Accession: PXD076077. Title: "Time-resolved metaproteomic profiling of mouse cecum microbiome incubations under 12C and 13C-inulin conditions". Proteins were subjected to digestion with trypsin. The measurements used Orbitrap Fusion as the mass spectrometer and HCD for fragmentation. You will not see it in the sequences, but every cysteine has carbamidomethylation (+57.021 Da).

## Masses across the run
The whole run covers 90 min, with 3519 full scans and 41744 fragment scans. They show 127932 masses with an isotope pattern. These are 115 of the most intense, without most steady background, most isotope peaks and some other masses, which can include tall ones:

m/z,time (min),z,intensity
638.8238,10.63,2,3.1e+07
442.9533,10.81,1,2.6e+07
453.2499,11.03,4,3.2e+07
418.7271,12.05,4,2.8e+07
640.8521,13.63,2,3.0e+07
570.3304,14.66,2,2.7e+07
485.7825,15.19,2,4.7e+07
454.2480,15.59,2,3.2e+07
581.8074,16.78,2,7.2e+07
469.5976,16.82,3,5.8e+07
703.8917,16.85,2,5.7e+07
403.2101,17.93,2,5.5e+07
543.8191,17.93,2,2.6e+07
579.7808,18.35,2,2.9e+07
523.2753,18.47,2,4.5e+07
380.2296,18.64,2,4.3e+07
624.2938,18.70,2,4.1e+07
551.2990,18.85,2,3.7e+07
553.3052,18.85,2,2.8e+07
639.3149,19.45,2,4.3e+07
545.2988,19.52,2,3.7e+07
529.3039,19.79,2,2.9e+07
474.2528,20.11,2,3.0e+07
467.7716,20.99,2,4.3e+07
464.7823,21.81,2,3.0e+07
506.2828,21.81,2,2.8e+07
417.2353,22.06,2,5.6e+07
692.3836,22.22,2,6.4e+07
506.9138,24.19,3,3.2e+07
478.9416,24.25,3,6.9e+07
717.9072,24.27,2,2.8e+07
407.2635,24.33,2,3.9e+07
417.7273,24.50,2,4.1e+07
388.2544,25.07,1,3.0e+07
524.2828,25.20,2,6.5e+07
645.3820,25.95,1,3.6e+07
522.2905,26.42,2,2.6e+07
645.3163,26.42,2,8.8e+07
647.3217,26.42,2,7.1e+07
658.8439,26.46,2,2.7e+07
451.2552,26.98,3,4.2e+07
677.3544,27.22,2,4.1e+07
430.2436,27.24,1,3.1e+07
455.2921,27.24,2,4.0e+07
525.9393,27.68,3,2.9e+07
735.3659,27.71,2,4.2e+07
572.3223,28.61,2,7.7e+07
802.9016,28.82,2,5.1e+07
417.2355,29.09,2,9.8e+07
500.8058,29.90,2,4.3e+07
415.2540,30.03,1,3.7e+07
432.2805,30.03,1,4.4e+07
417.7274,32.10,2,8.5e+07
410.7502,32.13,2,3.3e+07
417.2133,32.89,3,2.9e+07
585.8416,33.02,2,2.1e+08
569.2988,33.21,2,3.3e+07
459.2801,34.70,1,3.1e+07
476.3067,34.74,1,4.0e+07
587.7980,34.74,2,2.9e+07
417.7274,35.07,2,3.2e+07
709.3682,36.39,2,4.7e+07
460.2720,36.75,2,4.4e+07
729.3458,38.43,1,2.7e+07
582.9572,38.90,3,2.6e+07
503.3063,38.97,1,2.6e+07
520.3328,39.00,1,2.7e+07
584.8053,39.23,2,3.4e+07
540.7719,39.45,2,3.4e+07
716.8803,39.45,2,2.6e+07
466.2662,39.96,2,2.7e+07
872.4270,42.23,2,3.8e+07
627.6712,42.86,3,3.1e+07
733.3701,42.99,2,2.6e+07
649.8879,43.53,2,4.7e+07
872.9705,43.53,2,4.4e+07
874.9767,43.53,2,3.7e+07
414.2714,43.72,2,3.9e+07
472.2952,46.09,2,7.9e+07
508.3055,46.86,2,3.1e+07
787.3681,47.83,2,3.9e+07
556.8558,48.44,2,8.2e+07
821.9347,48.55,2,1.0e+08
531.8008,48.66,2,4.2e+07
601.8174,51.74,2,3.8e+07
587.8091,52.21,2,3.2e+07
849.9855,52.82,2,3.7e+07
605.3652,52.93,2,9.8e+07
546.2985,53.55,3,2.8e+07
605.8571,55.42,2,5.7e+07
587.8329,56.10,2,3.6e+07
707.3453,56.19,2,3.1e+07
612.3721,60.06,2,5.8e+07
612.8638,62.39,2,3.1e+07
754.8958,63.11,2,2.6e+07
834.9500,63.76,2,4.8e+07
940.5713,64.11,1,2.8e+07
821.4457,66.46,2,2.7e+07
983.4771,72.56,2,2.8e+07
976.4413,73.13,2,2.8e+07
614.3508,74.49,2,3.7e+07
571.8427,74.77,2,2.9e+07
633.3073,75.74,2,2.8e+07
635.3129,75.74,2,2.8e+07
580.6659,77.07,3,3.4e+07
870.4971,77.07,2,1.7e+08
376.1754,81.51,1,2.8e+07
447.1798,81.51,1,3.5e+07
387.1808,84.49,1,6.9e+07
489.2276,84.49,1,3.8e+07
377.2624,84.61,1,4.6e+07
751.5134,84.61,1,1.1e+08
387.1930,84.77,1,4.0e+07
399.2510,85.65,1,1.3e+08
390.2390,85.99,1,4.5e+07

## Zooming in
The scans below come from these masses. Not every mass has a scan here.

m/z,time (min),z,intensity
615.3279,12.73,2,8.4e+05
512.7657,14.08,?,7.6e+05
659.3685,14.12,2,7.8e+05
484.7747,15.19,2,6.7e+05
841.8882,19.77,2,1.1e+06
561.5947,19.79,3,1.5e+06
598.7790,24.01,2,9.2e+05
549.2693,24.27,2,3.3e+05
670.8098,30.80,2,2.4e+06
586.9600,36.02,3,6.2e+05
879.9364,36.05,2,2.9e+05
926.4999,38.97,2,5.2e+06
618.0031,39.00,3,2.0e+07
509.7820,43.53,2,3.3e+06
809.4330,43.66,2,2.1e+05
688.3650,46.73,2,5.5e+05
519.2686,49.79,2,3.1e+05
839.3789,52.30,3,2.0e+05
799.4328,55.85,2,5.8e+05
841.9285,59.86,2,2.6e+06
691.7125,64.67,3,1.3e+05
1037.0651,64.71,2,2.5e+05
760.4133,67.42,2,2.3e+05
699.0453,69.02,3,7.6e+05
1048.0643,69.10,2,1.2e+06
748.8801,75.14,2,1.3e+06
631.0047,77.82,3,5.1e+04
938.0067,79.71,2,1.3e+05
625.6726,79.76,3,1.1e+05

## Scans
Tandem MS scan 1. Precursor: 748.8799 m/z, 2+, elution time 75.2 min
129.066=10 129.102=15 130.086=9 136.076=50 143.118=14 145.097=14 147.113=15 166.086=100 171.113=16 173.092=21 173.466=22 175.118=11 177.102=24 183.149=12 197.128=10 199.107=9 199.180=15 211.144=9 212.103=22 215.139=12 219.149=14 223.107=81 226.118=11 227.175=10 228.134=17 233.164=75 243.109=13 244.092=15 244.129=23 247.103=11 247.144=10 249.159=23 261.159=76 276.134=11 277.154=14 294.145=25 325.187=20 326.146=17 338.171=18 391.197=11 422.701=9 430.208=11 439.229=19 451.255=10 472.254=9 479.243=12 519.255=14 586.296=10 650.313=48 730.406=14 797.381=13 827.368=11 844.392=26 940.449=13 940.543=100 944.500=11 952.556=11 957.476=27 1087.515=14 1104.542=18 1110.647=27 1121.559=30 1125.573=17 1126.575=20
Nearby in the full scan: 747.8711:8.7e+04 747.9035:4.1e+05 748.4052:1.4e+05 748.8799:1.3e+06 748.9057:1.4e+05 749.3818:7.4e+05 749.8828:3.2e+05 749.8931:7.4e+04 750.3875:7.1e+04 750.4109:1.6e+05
Best match: LYNQPNNLFVAGF
Posterior probability: 0.99
Peaks accounted for: 166.086 y1, 223.107 y2, 136.076 immonium Y, 957.476 b8, 844.392 b7, 294.145 y3, 249.159 a2, 439.229 int. PNNL, 1104.542 b9, 326.146 int. PNN, 228.134 int. VAG, 1087.515 b9-NH3, 277.154 b2, 519.255 b4, 940.449 b8-NH3, 276.134 y3-H2O, 827.368 b7-NH3, 391.197 b3, 586.296 int. PNNLF

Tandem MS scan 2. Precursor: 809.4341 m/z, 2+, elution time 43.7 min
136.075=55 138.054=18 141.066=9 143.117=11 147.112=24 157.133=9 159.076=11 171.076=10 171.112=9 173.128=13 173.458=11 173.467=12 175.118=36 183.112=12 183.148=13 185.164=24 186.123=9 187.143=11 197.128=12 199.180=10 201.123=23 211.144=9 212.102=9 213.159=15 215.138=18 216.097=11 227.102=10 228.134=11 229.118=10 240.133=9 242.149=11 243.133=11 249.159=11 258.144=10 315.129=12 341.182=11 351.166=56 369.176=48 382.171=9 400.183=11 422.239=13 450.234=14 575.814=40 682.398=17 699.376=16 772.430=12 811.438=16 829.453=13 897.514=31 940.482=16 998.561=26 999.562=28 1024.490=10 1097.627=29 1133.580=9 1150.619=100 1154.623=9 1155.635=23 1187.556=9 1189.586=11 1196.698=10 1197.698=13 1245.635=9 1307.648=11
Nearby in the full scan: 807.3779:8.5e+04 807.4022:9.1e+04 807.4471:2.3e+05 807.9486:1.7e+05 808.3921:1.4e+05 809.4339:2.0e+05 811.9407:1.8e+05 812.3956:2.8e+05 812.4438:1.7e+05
Best match: [-17.0265]-QVGTVPLEEHGTIVR
Posterior probability: 0.90
Peaks accounted for: 1150.619 y10, 351.166 b4-H2O, 369.176 b4, 575.814 y10++, 175.118 y1, 682.398 y6, 940.482 y8, 811.438 y7, 450.234 b5-H2O, 183.112 a2, 341.182 a4, 258.144 int. VGT, 240.133 a3

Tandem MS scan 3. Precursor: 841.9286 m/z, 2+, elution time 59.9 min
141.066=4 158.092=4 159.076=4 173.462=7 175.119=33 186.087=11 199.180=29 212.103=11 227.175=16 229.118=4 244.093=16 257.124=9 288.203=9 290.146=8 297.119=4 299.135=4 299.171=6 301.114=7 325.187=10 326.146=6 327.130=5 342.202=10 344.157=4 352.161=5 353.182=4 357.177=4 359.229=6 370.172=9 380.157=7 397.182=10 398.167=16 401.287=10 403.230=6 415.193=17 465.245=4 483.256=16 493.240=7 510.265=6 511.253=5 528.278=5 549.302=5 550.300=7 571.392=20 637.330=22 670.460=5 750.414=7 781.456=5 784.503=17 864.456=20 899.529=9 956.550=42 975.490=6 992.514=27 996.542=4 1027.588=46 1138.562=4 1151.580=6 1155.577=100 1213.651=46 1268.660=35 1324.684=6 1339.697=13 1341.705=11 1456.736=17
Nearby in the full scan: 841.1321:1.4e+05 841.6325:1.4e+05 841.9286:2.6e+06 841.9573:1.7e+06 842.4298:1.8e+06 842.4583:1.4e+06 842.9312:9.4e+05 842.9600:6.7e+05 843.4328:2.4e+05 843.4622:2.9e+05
Best match: GTANAIYQNISFIDR
Posterior probability: 0.99
Peaks accounted for: 1155.577 y9, 1268.660 y10, 175.119 y1, 992.514 y8, 637.330 y5, 864.456 y7, 415.193 b5, 398.167 b5-NH3, 1339.697 y11, 186.087 int. AN, 212.103 b3-H2O, 397.182 b5-H2O, 257.124 int. ANA, 290.146 y2, 750.414 y6, 550.300 y4, 975.490 y8-NH3, 510.265 b6-H2O, 326.146 b4-H2O, 403.230 y3, 299.171 int. NAI, 327.130 b4-NH3, 528.278 b6, 511.253 b6-NH3, 141.066 b2-H2O, 344.157 b4, 158.092 y1-NH3, 159.076 b2, 229.118 int. ID

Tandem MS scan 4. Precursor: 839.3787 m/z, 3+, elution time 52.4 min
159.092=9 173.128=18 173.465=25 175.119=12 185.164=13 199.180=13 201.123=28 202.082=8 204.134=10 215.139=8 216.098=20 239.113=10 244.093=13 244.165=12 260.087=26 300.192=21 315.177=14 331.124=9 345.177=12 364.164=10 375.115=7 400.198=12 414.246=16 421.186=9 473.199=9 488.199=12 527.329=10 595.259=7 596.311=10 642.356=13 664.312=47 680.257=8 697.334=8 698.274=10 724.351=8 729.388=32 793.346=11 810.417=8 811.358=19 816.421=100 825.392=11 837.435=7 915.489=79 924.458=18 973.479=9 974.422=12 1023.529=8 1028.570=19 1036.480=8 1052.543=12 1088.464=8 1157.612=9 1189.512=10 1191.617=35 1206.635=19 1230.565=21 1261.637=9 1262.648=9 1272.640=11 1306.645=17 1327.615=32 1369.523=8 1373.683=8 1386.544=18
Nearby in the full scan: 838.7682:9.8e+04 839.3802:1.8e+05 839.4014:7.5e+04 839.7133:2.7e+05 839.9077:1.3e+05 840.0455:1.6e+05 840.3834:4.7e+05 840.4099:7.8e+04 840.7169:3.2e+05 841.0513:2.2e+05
Best match: THADADSLYNTPPCYGIYICGK
Posterior probability: 0.98
Peaks accounted for: 664.312 y11++, 1327.615 y11, 1230.565 y10, 811.358 b8, 974.422 b9, 793.346 b8-H2O, 698.274 b7, 204.134 y2, 364.164 y3, 239.113 b2, 1189.512 b11, 973.479 y8, 810.417 y7, 680.257 b7-H2O, 1088.464 b10, 595.259 b11++

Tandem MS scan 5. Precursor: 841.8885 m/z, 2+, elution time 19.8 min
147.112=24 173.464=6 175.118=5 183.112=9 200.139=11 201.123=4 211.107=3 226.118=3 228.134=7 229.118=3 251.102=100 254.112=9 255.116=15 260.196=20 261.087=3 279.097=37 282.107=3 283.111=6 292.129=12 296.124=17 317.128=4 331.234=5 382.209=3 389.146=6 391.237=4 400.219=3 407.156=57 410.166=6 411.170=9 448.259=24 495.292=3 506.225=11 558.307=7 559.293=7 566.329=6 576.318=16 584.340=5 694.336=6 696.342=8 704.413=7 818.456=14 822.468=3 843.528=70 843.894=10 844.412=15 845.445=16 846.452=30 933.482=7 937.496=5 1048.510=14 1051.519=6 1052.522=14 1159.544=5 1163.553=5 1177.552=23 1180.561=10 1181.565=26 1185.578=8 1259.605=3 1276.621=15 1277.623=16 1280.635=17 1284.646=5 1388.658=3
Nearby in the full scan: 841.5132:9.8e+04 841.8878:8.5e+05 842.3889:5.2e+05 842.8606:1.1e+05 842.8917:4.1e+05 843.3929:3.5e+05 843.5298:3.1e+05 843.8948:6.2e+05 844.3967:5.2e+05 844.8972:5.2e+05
Best match: DYQVEDDNKQGMIK
Posterior probability: 0.99
Peaks accounted for: 251.102 a2, 407.156 b3, 279.097 b2, 448.259 y4, 147.112 y1, 1177.552 y10, 260.196 y2, 576.318 y5, 1277.623 y11 isotope, 1276.621 y11, 1048.510 y9, 818.456 y7, 292.129 int. YQ, 200.139 int. QV-CO, 506.225 b4, 933.482 y8, 559.293 y5-NH3, 704.413 y6, 228.134 int. QV, 694.336 y12-NH3++, 389.146 b3-H2O, 1159.544 y10-H2O, 201.123 int. VE-CO, 391.237 y3, 317.128 int. QGM, 261.087 b2-H2O, 1259.605 y11-NH3, 211.107 int. VE-H2O, 229.118 int. VE

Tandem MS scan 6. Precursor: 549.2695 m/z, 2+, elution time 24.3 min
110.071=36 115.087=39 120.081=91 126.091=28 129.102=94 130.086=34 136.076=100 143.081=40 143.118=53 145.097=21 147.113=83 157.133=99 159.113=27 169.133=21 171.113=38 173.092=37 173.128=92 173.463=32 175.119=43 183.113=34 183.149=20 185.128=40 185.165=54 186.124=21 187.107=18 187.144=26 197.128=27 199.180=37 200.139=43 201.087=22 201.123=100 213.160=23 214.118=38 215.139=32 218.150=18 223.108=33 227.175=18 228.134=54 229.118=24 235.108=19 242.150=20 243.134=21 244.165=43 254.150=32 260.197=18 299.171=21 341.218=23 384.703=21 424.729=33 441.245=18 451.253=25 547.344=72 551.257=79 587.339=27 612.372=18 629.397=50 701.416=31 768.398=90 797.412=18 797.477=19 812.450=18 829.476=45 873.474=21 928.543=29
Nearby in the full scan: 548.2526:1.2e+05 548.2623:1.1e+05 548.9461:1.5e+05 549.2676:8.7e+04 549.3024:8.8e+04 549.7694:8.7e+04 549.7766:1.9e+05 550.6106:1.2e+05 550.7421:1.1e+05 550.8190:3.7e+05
Best match: KGM[+15.9949]TLDAM[+15.9949]AK
Posterior probability: 0.50
Close rivals: anything else (0.50)
Peaks accounted for: 201.123 y2-NH3, 129.102 y1-H2O, 147.113 y1, 551.257 y5, 200.139 y2-H2O, 130.086 y1-NH3, 186.124 b2, 218.150 y2

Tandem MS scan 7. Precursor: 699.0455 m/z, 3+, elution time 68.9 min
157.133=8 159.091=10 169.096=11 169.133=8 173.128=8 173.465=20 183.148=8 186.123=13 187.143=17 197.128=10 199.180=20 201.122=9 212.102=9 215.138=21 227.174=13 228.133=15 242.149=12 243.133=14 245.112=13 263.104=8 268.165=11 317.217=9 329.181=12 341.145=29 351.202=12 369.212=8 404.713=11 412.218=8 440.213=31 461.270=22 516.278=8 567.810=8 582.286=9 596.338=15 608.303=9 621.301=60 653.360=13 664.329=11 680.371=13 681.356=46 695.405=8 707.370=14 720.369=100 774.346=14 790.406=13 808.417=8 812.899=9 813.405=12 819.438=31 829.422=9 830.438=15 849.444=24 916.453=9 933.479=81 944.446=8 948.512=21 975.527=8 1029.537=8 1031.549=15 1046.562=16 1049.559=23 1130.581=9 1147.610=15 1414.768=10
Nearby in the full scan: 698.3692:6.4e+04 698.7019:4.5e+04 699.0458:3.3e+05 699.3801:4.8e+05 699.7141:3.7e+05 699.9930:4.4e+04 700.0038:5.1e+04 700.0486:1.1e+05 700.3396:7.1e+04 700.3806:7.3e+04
Best match: AGLPNEVPAVTLNVVCGSGLK
Posterior probability: 0.99
Peaks accounted for: 720.369 y7, 933.479 y9, 621.301 y6, 681.356 b7, 440.213 int. PNEV, 819.438 y8, 341.145 int. PNE, 849.444 b9, 1049.559 b11, 461.270 y5, 215.138 int. TL, 948.512 b10, 187.143 int. TL-CO, 1046.562 y10, 1147.610 y11, 1031.549 b11-H2O, 596.338 int. PAVTLN, 228.133 int. LN, 653.360 a7, 329.181 int. TLN, 242.149 b3, 169.096 int. PA, 268.165 int. GLP, 664.329 b7-NH3, 197.128 int. VP, 1414.768 y14, 608.303 int. PNEVPA, 201.122 int. VT, 317.217 y3, 582.286 b6, 916.453 y9-NH3, 212.102 int. PN, 1130.581 y11-NH3, 169.133 int. VP-CO, 1029.537 y10-NH3, 173.128 int. VT-CO, 975.527 y19-NH3++, 369.212 int. PAVT

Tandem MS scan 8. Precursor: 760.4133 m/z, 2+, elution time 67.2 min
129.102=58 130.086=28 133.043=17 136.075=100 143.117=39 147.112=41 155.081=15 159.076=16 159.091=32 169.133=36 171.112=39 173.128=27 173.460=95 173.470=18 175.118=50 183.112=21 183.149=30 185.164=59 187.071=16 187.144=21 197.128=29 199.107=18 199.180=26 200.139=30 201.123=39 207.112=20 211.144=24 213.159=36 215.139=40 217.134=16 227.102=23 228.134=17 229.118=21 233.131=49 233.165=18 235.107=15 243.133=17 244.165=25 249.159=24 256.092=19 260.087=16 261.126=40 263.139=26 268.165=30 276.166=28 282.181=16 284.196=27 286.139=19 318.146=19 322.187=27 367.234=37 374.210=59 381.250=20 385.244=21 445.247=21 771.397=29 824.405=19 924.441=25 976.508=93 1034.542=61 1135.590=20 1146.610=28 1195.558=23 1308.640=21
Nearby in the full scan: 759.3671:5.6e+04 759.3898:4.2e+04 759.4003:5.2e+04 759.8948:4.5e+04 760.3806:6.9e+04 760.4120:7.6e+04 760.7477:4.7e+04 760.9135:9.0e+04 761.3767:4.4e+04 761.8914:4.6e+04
Best match: unknown

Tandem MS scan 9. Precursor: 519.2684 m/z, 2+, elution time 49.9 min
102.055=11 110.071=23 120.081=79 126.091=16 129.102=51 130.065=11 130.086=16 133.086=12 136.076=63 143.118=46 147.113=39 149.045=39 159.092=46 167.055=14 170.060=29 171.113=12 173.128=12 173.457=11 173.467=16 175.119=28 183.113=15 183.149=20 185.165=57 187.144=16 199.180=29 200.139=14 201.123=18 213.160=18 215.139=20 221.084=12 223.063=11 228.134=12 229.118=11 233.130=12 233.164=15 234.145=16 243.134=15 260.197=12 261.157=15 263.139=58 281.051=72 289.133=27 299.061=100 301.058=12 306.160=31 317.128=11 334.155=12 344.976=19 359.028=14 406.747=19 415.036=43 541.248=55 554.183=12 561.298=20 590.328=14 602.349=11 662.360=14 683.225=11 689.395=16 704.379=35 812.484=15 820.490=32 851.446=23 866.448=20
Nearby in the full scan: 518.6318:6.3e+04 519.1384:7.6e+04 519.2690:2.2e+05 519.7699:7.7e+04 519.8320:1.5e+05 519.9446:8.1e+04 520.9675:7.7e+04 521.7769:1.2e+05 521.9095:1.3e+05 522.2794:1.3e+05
Best match: WFLEEVSK
Posterior probability: 0.98
Peaks accounted for: 120.081 immonium F, 129.102 y1-H2O, 159.092 immonium W, 147.113 y1, 704.379 y6, 306.160 a2, 851.446 y7, 234.145 y2, 130.086 y1-NH3, 334.155 b2, 102.055 immonium E

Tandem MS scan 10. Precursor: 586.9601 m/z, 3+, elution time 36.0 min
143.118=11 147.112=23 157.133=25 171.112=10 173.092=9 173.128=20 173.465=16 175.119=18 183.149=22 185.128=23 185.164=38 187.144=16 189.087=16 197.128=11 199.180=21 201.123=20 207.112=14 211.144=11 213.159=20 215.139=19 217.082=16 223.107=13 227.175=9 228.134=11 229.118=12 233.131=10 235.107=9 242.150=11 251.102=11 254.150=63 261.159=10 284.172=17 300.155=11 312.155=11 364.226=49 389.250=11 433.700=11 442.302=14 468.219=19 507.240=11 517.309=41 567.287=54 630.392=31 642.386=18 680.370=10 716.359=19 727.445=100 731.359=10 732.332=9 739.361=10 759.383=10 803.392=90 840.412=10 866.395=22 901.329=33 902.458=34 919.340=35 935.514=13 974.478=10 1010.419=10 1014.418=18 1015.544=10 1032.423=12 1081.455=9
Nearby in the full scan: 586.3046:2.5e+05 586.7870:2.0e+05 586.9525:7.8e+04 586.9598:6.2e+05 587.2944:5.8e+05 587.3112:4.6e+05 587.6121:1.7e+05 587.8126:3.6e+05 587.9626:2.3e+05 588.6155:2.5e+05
Best match: SEEYHDGTIPLQTLR
Posterior probability: 0.99
Peaks accounted for: 727.445 y6, 364.226 y6++, 517.309 y4, 919.340 b8, 901.329 b8-H2O, 630.392 y5, 175.119 y1, 1014.418 b9-H2O, 189.087 a2, 217.082 b2, 1032.423 b9, 389.250 y3

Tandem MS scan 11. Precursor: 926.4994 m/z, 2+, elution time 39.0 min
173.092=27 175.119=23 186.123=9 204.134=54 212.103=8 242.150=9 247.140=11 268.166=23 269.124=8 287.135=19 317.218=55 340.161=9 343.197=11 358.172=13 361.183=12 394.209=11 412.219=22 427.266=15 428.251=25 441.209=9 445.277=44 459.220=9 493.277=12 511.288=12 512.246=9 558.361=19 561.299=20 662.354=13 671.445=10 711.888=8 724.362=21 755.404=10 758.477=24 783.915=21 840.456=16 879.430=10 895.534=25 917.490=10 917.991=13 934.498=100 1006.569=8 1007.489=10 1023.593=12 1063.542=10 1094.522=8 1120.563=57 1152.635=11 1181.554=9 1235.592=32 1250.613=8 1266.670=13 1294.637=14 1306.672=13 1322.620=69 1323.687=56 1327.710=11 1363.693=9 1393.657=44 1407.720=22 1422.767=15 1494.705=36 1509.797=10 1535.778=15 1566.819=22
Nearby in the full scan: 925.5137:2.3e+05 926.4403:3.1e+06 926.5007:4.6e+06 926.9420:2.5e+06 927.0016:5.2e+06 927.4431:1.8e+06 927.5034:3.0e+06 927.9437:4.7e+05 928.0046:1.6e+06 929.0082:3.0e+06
Best match: ATIGSVGNEQHSLIQLGK
Posterior probability: 0.99
Peaks accounted for: 317.218 y3, 204.134 y2, 445.277 y4, 173.092 b2, 895.534 y8, 428.251 y4-NH3, 758.477 y7, 268.166 b3-H2O, 1407.720 b14, 1566.819 y15, 412.219 b5-H2O, 783.915 y15++, 558.361 y5, 840.456 y16++, 1535.778 b15, 427.266 y4-H2O, 1422.767 y13, 1294.637 b13, 358.172 int. SVGN, 1306.672 y12-NH3, 1266.670 y11, 662.354 y12++, 917.991 precursor-NH3++, 1023.593 y9, 511.288 b6-H2O, 343.197 b4, 1152.635 y10, 671.445 y6, 755.404 y14++, 917.490 precursor-H2O++, 1509.797 y14, 1181.554 b12, 186.123 y2-H2O, 242.150 int. IQ, 711.888 y13++, 1094.522 b11, 1006.569 y9-NH3

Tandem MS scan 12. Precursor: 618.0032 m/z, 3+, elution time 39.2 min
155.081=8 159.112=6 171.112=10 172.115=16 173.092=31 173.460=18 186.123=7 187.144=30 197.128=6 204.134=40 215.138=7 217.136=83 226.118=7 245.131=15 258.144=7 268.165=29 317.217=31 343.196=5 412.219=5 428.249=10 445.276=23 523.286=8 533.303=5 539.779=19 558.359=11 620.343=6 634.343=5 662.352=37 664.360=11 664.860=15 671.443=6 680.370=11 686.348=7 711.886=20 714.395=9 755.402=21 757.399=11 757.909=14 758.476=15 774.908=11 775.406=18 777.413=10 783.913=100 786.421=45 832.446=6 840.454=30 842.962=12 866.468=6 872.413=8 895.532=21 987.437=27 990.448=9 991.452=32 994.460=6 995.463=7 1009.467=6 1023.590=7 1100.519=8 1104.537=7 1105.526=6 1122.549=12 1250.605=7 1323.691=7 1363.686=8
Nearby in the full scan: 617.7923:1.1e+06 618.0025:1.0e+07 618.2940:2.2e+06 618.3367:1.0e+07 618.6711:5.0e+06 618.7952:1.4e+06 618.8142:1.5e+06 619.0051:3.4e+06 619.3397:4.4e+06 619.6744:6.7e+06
The same neutral mass as scan 11, in a different charge state and at about the same time. Recurring here: that scan's y7, y8, y9, y12++, y13++, y14++, y15++ and y16++.
Best match: ATIGSVGNEQHSLIQLGK
Posterior probability: 0.99
Peaks accounted for: 783.913 y15++, 204.134 y2, 662.352 y12++, 173.092 b2, 317.217 y3, 187.144 int. TI-CO, 840.454 y16++, 268.165 b3-H2O, 445.276 y4, 895.532 y8, 755.402 y14++, 711.886 y13++, 775.406 y15-NH3++, 758.476 y7, 774.908 y15-H2O++, 558.359 y5, 171.112 int. IG, 428.249 y4-NH3, 155.081 b2-H2O, 215.138 int. TI, 186.123 y2-H2O, 258.144 int. IGS, 1023.590 y9, 1323.691 y12, 671.443 y6, 159.112 y3++, 197.128 int. TI-H2O, 412.219 b5-H2O, 343.196 b4

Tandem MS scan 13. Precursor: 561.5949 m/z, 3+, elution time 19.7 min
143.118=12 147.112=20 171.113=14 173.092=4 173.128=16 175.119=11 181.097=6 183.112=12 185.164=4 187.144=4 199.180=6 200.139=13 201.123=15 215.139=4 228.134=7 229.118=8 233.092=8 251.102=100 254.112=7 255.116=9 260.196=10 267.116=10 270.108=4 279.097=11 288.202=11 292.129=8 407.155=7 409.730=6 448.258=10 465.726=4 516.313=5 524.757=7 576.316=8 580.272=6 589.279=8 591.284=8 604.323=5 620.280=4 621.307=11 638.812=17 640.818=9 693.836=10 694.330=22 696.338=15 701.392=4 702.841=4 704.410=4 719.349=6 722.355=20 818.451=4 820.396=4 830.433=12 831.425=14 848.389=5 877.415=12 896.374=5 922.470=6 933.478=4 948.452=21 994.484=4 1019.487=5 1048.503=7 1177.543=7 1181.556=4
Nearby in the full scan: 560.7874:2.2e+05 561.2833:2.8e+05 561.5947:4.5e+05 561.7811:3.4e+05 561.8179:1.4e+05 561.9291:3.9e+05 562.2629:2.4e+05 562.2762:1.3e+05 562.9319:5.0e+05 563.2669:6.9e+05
The same neutral mass as scan 5, in a different charge state and at about the same time. Recurring here: scan 5's y2, y4, y5, y6, y7, y8, y9 and y10.
Best match: DYQVEDDNKQGMIK
Posterior probability: 0.99
Peaks accounted for: 251.102 a2, 694.330 y12-NH3++, 147.112 y1, 638.812 y11++, 201.123 int. VE-CO, 200.139 int. QV-CO, 279.097 b2, 260.196 y2, 693.836 y12-H2O++, 448.258 y4, 292.129 int. YQ, 589.279 y10++, 576.316 y5, 229.118 int. VE, 228.134 int. QV, 524.757 y9++, 1048.503 y9, 1177.543 y10, 407.155 b3, 580.272 y10-H2O++, 409.730 y7++, 702.841 y12++, 704.410 y6, 818.451 y7, 933.478 y8

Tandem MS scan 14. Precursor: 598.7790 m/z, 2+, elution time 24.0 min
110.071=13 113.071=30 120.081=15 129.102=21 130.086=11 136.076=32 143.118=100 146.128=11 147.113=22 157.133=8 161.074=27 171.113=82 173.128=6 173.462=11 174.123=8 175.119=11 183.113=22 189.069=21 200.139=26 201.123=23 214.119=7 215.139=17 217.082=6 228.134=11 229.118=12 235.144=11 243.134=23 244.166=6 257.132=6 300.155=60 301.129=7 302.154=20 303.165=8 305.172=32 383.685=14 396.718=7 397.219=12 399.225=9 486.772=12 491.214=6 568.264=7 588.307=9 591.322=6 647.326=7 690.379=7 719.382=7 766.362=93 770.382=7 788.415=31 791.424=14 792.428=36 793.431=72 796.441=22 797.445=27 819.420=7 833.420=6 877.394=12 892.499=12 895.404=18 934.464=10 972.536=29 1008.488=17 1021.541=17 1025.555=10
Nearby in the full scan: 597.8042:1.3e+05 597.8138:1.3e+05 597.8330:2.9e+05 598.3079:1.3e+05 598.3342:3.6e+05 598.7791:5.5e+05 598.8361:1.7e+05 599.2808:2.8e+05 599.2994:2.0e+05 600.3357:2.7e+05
Best match: GMLEPTYEEK
Posterior probability: 0.99
Peaks accounted for: 766.362 y6, 136.076 immonium Y, 161.074 a2, 147.113 y1, 129.102 y1-H2O, 189.069 b2, 302.154 b3, 895.404 y7, 1008.488 y8, 383.685 y6++, 877.394 y7-H2O, 130.086 y1-NH3, 568.264 y4, 491.214 int. EPTY

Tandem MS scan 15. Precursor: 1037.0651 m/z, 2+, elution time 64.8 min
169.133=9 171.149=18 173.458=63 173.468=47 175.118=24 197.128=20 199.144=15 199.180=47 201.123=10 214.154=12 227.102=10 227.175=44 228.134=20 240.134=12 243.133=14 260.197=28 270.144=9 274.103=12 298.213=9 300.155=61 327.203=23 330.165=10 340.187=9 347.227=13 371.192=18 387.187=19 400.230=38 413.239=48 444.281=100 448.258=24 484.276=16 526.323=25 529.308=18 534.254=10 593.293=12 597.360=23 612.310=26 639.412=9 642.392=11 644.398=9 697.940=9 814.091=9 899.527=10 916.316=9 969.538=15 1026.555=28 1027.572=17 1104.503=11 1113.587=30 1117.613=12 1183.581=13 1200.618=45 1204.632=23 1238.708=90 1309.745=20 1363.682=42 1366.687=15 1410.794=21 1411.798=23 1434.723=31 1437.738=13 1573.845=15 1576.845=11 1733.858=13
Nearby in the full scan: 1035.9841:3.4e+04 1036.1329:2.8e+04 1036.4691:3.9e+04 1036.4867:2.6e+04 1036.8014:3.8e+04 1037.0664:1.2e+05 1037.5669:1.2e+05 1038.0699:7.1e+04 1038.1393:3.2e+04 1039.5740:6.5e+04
Best match: IIIGELAYSSGPNNSLPSIK
Posterior probability: 0.99
Peaks accounted for: 444.281 y4, 300.155 int. IGE, 413.239 int. IIGE, 199.180 a2, 1200.618 y12, 227.175 b2, 1363.682 y13, 1434.723 y14, 1113.587 y11, 260.197 y2, 1026.555 y10, 526.323 b5, 371.192 int. GELA, 969.538 y9, 1733.858 y17, 347.227 y3, 644.398 y6, 639.412 b6

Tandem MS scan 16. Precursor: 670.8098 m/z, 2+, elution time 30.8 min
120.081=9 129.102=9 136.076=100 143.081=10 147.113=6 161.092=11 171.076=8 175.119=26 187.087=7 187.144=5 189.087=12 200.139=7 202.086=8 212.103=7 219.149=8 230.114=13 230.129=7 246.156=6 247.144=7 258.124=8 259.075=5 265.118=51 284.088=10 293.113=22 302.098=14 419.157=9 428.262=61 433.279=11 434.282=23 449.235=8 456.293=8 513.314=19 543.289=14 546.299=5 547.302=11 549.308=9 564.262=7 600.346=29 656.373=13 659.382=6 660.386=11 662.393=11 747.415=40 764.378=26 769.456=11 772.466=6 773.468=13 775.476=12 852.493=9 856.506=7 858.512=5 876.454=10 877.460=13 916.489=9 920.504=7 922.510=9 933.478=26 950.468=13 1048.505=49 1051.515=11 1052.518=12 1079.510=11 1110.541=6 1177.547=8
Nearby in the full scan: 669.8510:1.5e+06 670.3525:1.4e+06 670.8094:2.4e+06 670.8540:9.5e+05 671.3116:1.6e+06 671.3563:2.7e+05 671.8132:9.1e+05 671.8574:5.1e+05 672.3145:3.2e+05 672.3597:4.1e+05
Best match: YEDGEFSGPIAR
Posterior probability: 0.99
Peaks accounted for: 136.076 immonium Y, 265.118 a2, 1048.505 y10, 747.415 y7, 600.346 y6, 175.119 y1, 933.478 y9, 293.113 b2, 513.314 y5, 302.098 int. EDG, 876.454 y8, 284.088 int. EDG-H2O, 120.081 immonium F, 456.293 y4, 1177.547 y11, 246.156 y2

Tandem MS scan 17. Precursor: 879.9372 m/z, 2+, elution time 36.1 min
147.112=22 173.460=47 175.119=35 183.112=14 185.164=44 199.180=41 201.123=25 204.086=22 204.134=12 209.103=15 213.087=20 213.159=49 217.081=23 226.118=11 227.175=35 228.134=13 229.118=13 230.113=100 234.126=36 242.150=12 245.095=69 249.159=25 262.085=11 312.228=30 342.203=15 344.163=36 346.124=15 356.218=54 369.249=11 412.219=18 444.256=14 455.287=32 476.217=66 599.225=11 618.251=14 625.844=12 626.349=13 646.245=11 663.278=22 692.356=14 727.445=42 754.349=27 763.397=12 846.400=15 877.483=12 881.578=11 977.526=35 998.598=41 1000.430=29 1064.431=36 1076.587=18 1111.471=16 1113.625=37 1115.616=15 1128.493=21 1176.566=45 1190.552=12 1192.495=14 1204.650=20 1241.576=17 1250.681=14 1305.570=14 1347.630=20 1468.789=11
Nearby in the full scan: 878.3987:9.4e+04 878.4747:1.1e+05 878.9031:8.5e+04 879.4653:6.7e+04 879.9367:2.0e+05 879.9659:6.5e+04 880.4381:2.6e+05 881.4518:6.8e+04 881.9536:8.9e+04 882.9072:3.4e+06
Same neutral mass as scan 10, in a different charge state and at about the same time. Shared peaks include that scan's b2, y1 and y6.
Best match: SEEYHDGTIPLQTLR
Posterior probability: 0.99
Peaks accounted for: 727.445 y6, 998.598 y9, 1113.625 y10, 175.119 y1, 217.081 b2, 1111.471 b10-H2O, 346.124 b3, 1250.681 y11, 618.251 a5, 626.349 y11++ isotope, 625.844 y11++, 646.245 b5
Probably mixed in: LIEVIQGENTPDEM[+15.9949]R/2 at m/z 880.43, with 227.175 b2, 356.218 b3, 455.287 b4, 663.278 y5, 1064.431 y9, 1192.495 y10, 1305.570 y11

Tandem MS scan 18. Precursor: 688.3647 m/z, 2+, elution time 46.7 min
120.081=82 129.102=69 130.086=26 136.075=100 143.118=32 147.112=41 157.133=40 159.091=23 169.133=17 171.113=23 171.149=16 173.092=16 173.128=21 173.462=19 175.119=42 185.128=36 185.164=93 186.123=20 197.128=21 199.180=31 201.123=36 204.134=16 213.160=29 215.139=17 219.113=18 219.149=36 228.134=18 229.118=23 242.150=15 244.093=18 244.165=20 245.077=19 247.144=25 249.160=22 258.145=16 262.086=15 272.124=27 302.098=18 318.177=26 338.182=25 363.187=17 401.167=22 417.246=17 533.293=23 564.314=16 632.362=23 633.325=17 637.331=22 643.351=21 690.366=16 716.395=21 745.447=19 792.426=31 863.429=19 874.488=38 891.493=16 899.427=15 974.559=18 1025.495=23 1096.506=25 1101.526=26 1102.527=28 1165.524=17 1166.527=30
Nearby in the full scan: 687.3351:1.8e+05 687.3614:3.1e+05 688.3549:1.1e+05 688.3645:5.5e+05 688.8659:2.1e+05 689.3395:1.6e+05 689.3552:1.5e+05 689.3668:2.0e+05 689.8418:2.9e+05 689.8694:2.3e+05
Best match: LAGDQVDLFVNGK
Posterior probability: 0.99
Peaks accounted for: 120.081 immonium F, 129.102 y1-H2O, 147.112 y1, 157.133 a2, 185.128 b2, 792.426 y7, 130.086 y1-NH3, 318.177 y3, 186.123 y2-H2O, 244.093 int. AGD, 417.246 y4, 564.314 y5, 891.493 y8, 204.134 y2, 242.150 b3

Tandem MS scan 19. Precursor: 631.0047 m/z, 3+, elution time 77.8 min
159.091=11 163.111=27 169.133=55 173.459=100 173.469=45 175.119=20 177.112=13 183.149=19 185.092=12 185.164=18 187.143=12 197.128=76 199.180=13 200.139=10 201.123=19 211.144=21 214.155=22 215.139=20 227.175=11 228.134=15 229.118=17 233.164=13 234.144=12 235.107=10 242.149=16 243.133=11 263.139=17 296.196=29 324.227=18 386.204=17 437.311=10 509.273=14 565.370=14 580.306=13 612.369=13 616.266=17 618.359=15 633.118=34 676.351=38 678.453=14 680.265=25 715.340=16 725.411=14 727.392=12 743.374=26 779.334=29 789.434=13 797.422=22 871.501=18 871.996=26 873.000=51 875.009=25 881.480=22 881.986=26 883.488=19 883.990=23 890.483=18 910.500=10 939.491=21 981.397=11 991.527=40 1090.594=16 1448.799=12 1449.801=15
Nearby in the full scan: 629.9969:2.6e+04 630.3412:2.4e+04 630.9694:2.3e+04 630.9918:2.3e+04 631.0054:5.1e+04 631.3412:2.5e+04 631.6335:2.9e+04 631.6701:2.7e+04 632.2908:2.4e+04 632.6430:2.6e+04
Best match: QIPLIIFSSLVNDEM[+15.9949]R
Posterior probability: 0.90
Peaks accounted for: 779.334 y6, 680.265 y5, 214.155 a2, 175.119 y1, 616.266 y5-CH4SO, 242.149 b2, 715.340 y6-CH4SO, 565.370 b5, 678.453 b6

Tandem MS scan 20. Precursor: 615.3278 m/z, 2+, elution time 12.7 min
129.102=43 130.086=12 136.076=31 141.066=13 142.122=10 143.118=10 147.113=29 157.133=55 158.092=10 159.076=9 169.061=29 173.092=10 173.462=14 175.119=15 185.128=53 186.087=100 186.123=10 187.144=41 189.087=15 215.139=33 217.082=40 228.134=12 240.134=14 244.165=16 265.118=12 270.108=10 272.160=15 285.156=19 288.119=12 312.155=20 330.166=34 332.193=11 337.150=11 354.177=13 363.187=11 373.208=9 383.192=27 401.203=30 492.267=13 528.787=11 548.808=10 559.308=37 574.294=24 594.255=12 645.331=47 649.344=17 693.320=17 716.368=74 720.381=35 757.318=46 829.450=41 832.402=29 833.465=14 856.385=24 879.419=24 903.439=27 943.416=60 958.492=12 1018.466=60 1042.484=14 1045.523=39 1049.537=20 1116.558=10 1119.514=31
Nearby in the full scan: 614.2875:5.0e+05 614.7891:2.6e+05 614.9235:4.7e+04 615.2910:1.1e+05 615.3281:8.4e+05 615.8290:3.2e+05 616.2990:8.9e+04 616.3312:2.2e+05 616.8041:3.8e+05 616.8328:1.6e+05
Best match: LASELAANQNAK
Posterior probability: 0.99
Peaks accounted for: 716.368 y7, 157.133 a2, 185.128 b2, 645.331 y6, 129.102 y1-H2O, 829.450 y8, 1045.523 y10, 330.166 int. SEL, 401.203 b4, 147.113 y1, 383.192 b4-H2O, 574.294 y5, 312.155 int. SEL-H2O, 244.165 a3, 272.160 b3, 130.086 y1-NH3, 288.119 int. ASE, 958.492 y9, 332.193 y3, 270.108 int. ASE-H2O, 1116.558 y11, 373.208 a4
Probably mixed in: ANVSVYNM[+15.9949]EGK/2 at m/z 614.29, with 186.087 b2, 285.156 b3, 594.255 y5, 757.318 y6, 856.385 y7, 943.416 y8, 1042.484 y9

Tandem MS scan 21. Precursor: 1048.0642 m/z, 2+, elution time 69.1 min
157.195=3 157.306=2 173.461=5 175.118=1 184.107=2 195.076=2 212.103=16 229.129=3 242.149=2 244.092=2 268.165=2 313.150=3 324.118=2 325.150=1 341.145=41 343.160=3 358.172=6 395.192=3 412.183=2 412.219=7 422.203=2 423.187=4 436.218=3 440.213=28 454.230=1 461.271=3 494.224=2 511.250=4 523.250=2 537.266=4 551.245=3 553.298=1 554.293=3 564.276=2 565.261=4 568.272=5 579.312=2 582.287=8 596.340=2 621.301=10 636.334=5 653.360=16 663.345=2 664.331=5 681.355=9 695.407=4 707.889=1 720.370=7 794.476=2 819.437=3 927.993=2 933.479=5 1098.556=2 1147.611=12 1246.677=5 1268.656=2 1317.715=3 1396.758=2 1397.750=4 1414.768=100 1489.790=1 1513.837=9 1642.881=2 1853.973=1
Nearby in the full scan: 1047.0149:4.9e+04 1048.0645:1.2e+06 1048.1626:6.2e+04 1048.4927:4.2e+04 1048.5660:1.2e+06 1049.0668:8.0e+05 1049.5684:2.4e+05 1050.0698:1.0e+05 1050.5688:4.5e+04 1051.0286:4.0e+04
Same neutral mass as scan 7, in a different charge state and at about the same time. Shared peaks include that scan's b7, y5, y6, y7, y8, y9, y11 and y14.
Best match: AGLPNEVPAVTLNVVCGSGLK
Posterior probability: 0.99
Peaks accounted for: 1414.768 y14, 341.145 int. PNE, 440.213 int. PNEV, 212.103 int. PN, 653.360 a7, 1147.611 y11, 621.301 y6, 681.355 b7, 1513.837 y15, 582.287 b6, 720.370 y7, 933.479 y9, 1246.677 y12, 664.331 b7-NH3, 565.261 b6-NH3, 537.266 int. PNEVP, 1397.750 y14-NH3, 554.293 a6, 819.437 y8, 1317.715 y13, 436.218 b5-NH3, 343.160 int. NEV, 461.271 y5, 1396.758 y14-H2O, 564.276 b6-H2O, 663.345 b7-H2O, 1642.881 y16, 184.107 int. PN-CO, 268.165 int. GLP, 596.340 int. PAVTLN, 244.092 int. NE, 242.149 b3, 707.889 y14++, 325.150 int. NEV-H2O, 454.230 int. LPNE, 1853.973 y18

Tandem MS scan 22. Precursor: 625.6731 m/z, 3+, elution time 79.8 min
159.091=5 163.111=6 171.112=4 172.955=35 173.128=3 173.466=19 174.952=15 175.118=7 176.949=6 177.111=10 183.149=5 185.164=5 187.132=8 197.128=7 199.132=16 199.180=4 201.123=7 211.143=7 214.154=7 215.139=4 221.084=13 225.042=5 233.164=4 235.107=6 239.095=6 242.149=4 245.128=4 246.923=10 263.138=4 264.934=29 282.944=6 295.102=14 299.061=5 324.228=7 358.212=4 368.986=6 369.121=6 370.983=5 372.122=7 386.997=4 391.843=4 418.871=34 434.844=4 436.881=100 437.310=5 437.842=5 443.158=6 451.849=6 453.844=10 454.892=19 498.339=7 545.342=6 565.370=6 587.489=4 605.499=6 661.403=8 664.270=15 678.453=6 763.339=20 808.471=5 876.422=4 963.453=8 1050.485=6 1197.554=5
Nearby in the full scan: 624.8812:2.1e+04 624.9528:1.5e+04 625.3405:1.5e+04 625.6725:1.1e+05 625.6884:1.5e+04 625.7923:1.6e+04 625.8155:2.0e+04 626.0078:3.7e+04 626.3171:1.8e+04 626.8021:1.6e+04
Against scan 19, this peptide measures about 15.99 Da lighter. Recurring here: scan 19's b2, b5, b6 and y1. Shifted by that mass: scan 19's y5 to 664.270, y6 to 763.339.
Best match: QIPLIIFSSLVNDEMR
Posterior probability: 0.90
Peaks accounted for: 763.339 y6, 664.270 y5, 963.453 y8, 175.118 y1, 214.154 a2, 565.370 b5, 1050.485 y9, 678.453 b6, 1197.554 y10, 876.422 y7, 242.149 b2

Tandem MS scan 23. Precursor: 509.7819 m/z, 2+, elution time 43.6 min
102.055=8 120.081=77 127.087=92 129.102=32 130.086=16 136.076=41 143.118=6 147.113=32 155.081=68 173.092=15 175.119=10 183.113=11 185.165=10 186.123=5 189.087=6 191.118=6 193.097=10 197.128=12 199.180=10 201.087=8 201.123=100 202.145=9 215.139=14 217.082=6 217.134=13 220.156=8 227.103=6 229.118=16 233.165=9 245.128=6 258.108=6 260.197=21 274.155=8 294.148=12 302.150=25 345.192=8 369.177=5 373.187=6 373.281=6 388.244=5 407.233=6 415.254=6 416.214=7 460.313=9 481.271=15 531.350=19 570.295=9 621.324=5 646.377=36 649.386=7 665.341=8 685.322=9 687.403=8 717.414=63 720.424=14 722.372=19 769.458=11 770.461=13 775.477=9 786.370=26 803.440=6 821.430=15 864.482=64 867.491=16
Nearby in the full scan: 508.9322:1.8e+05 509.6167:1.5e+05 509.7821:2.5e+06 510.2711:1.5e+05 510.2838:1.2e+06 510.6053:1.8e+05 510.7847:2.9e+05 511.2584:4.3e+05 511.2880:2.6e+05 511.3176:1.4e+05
Best match: GPFADASLLK
Posterior probability: 0.75
Close rivals: GPFADASILK (0.20)
The sequence fits with Ile and with Leu.
Peaks accounted for (first sequence): 201.123 int. SL, 127.087 a2, 120.081 immonium F, 155.081 b2, 864.482 y8, 717.414 y7, 646.377 y6, 129.102 y1-H2O, 147.113 y1, 302.150 b3, 260.197 y2, 531.350 y5, 130.086 y1-NH3, 481.271 y9++, 217.134 int. PF-CO, 183.113 int. SL-H2O, 460.313 y4, 274.155 a3, 345.192 a4, 373.281 y3, 245.128 int. PF, 373.187 b4, 258.108 int. ADA

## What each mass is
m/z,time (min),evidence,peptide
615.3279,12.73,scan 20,LASELAANQNAK
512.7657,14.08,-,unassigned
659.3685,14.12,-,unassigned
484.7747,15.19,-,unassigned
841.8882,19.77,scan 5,DYQVEDDNKQGMIK
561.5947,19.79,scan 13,DYQVEDDNKQGMIK
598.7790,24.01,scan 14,GMLEPTYEEK
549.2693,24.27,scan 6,KGM[+15.9949]TLDAM[+15.9949]AK (uncertain)
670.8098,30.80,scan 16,YEDGEFSGPIAR
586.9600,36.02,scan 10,SEEYHDGTIPLQTLR
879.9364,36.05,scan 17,SEEYHDGTIPLQTLR
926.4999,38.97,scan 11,ATIGSVGNEQHSLIQLGK
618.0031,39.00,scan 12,ATIGSVGNEQHSLIQLGK
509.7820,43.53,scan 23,GPFADASLLK (I or L uncertain)
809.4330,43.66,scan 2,[-17.0265]-QVGTVPLEEHGTIVR
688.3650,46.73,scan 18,LAGDQVDLFVNGK
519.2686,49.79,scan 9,WFLEEVSK
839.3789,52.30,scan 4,THADADSLYNTPPCYGIYICGK
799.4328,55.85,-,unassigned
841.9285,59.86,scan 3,GTANAIYQNISFIDR
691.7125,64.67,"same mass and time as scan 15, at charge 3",IIIGELAYSSGPNNSLPSIK
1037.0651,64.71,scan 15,IIIGELAYSSGPNNSLPSIK
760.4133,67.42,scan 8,unassigned
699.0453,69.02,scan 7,AGLPNEVPAVTLNVVCGSGLK
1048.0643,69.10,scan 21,AGLPNEVPAVTLNVVCGSGLK
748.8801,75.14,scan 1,LYNQPNNLFVAGF
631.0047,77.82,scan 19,QIPLIIFSSLVNDEM[+15.9949]R
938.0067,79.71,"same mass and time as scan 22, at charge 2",QIPLIIFSSLVNDEMR
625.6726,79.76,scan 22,QIPLIIFSSLVNDEMR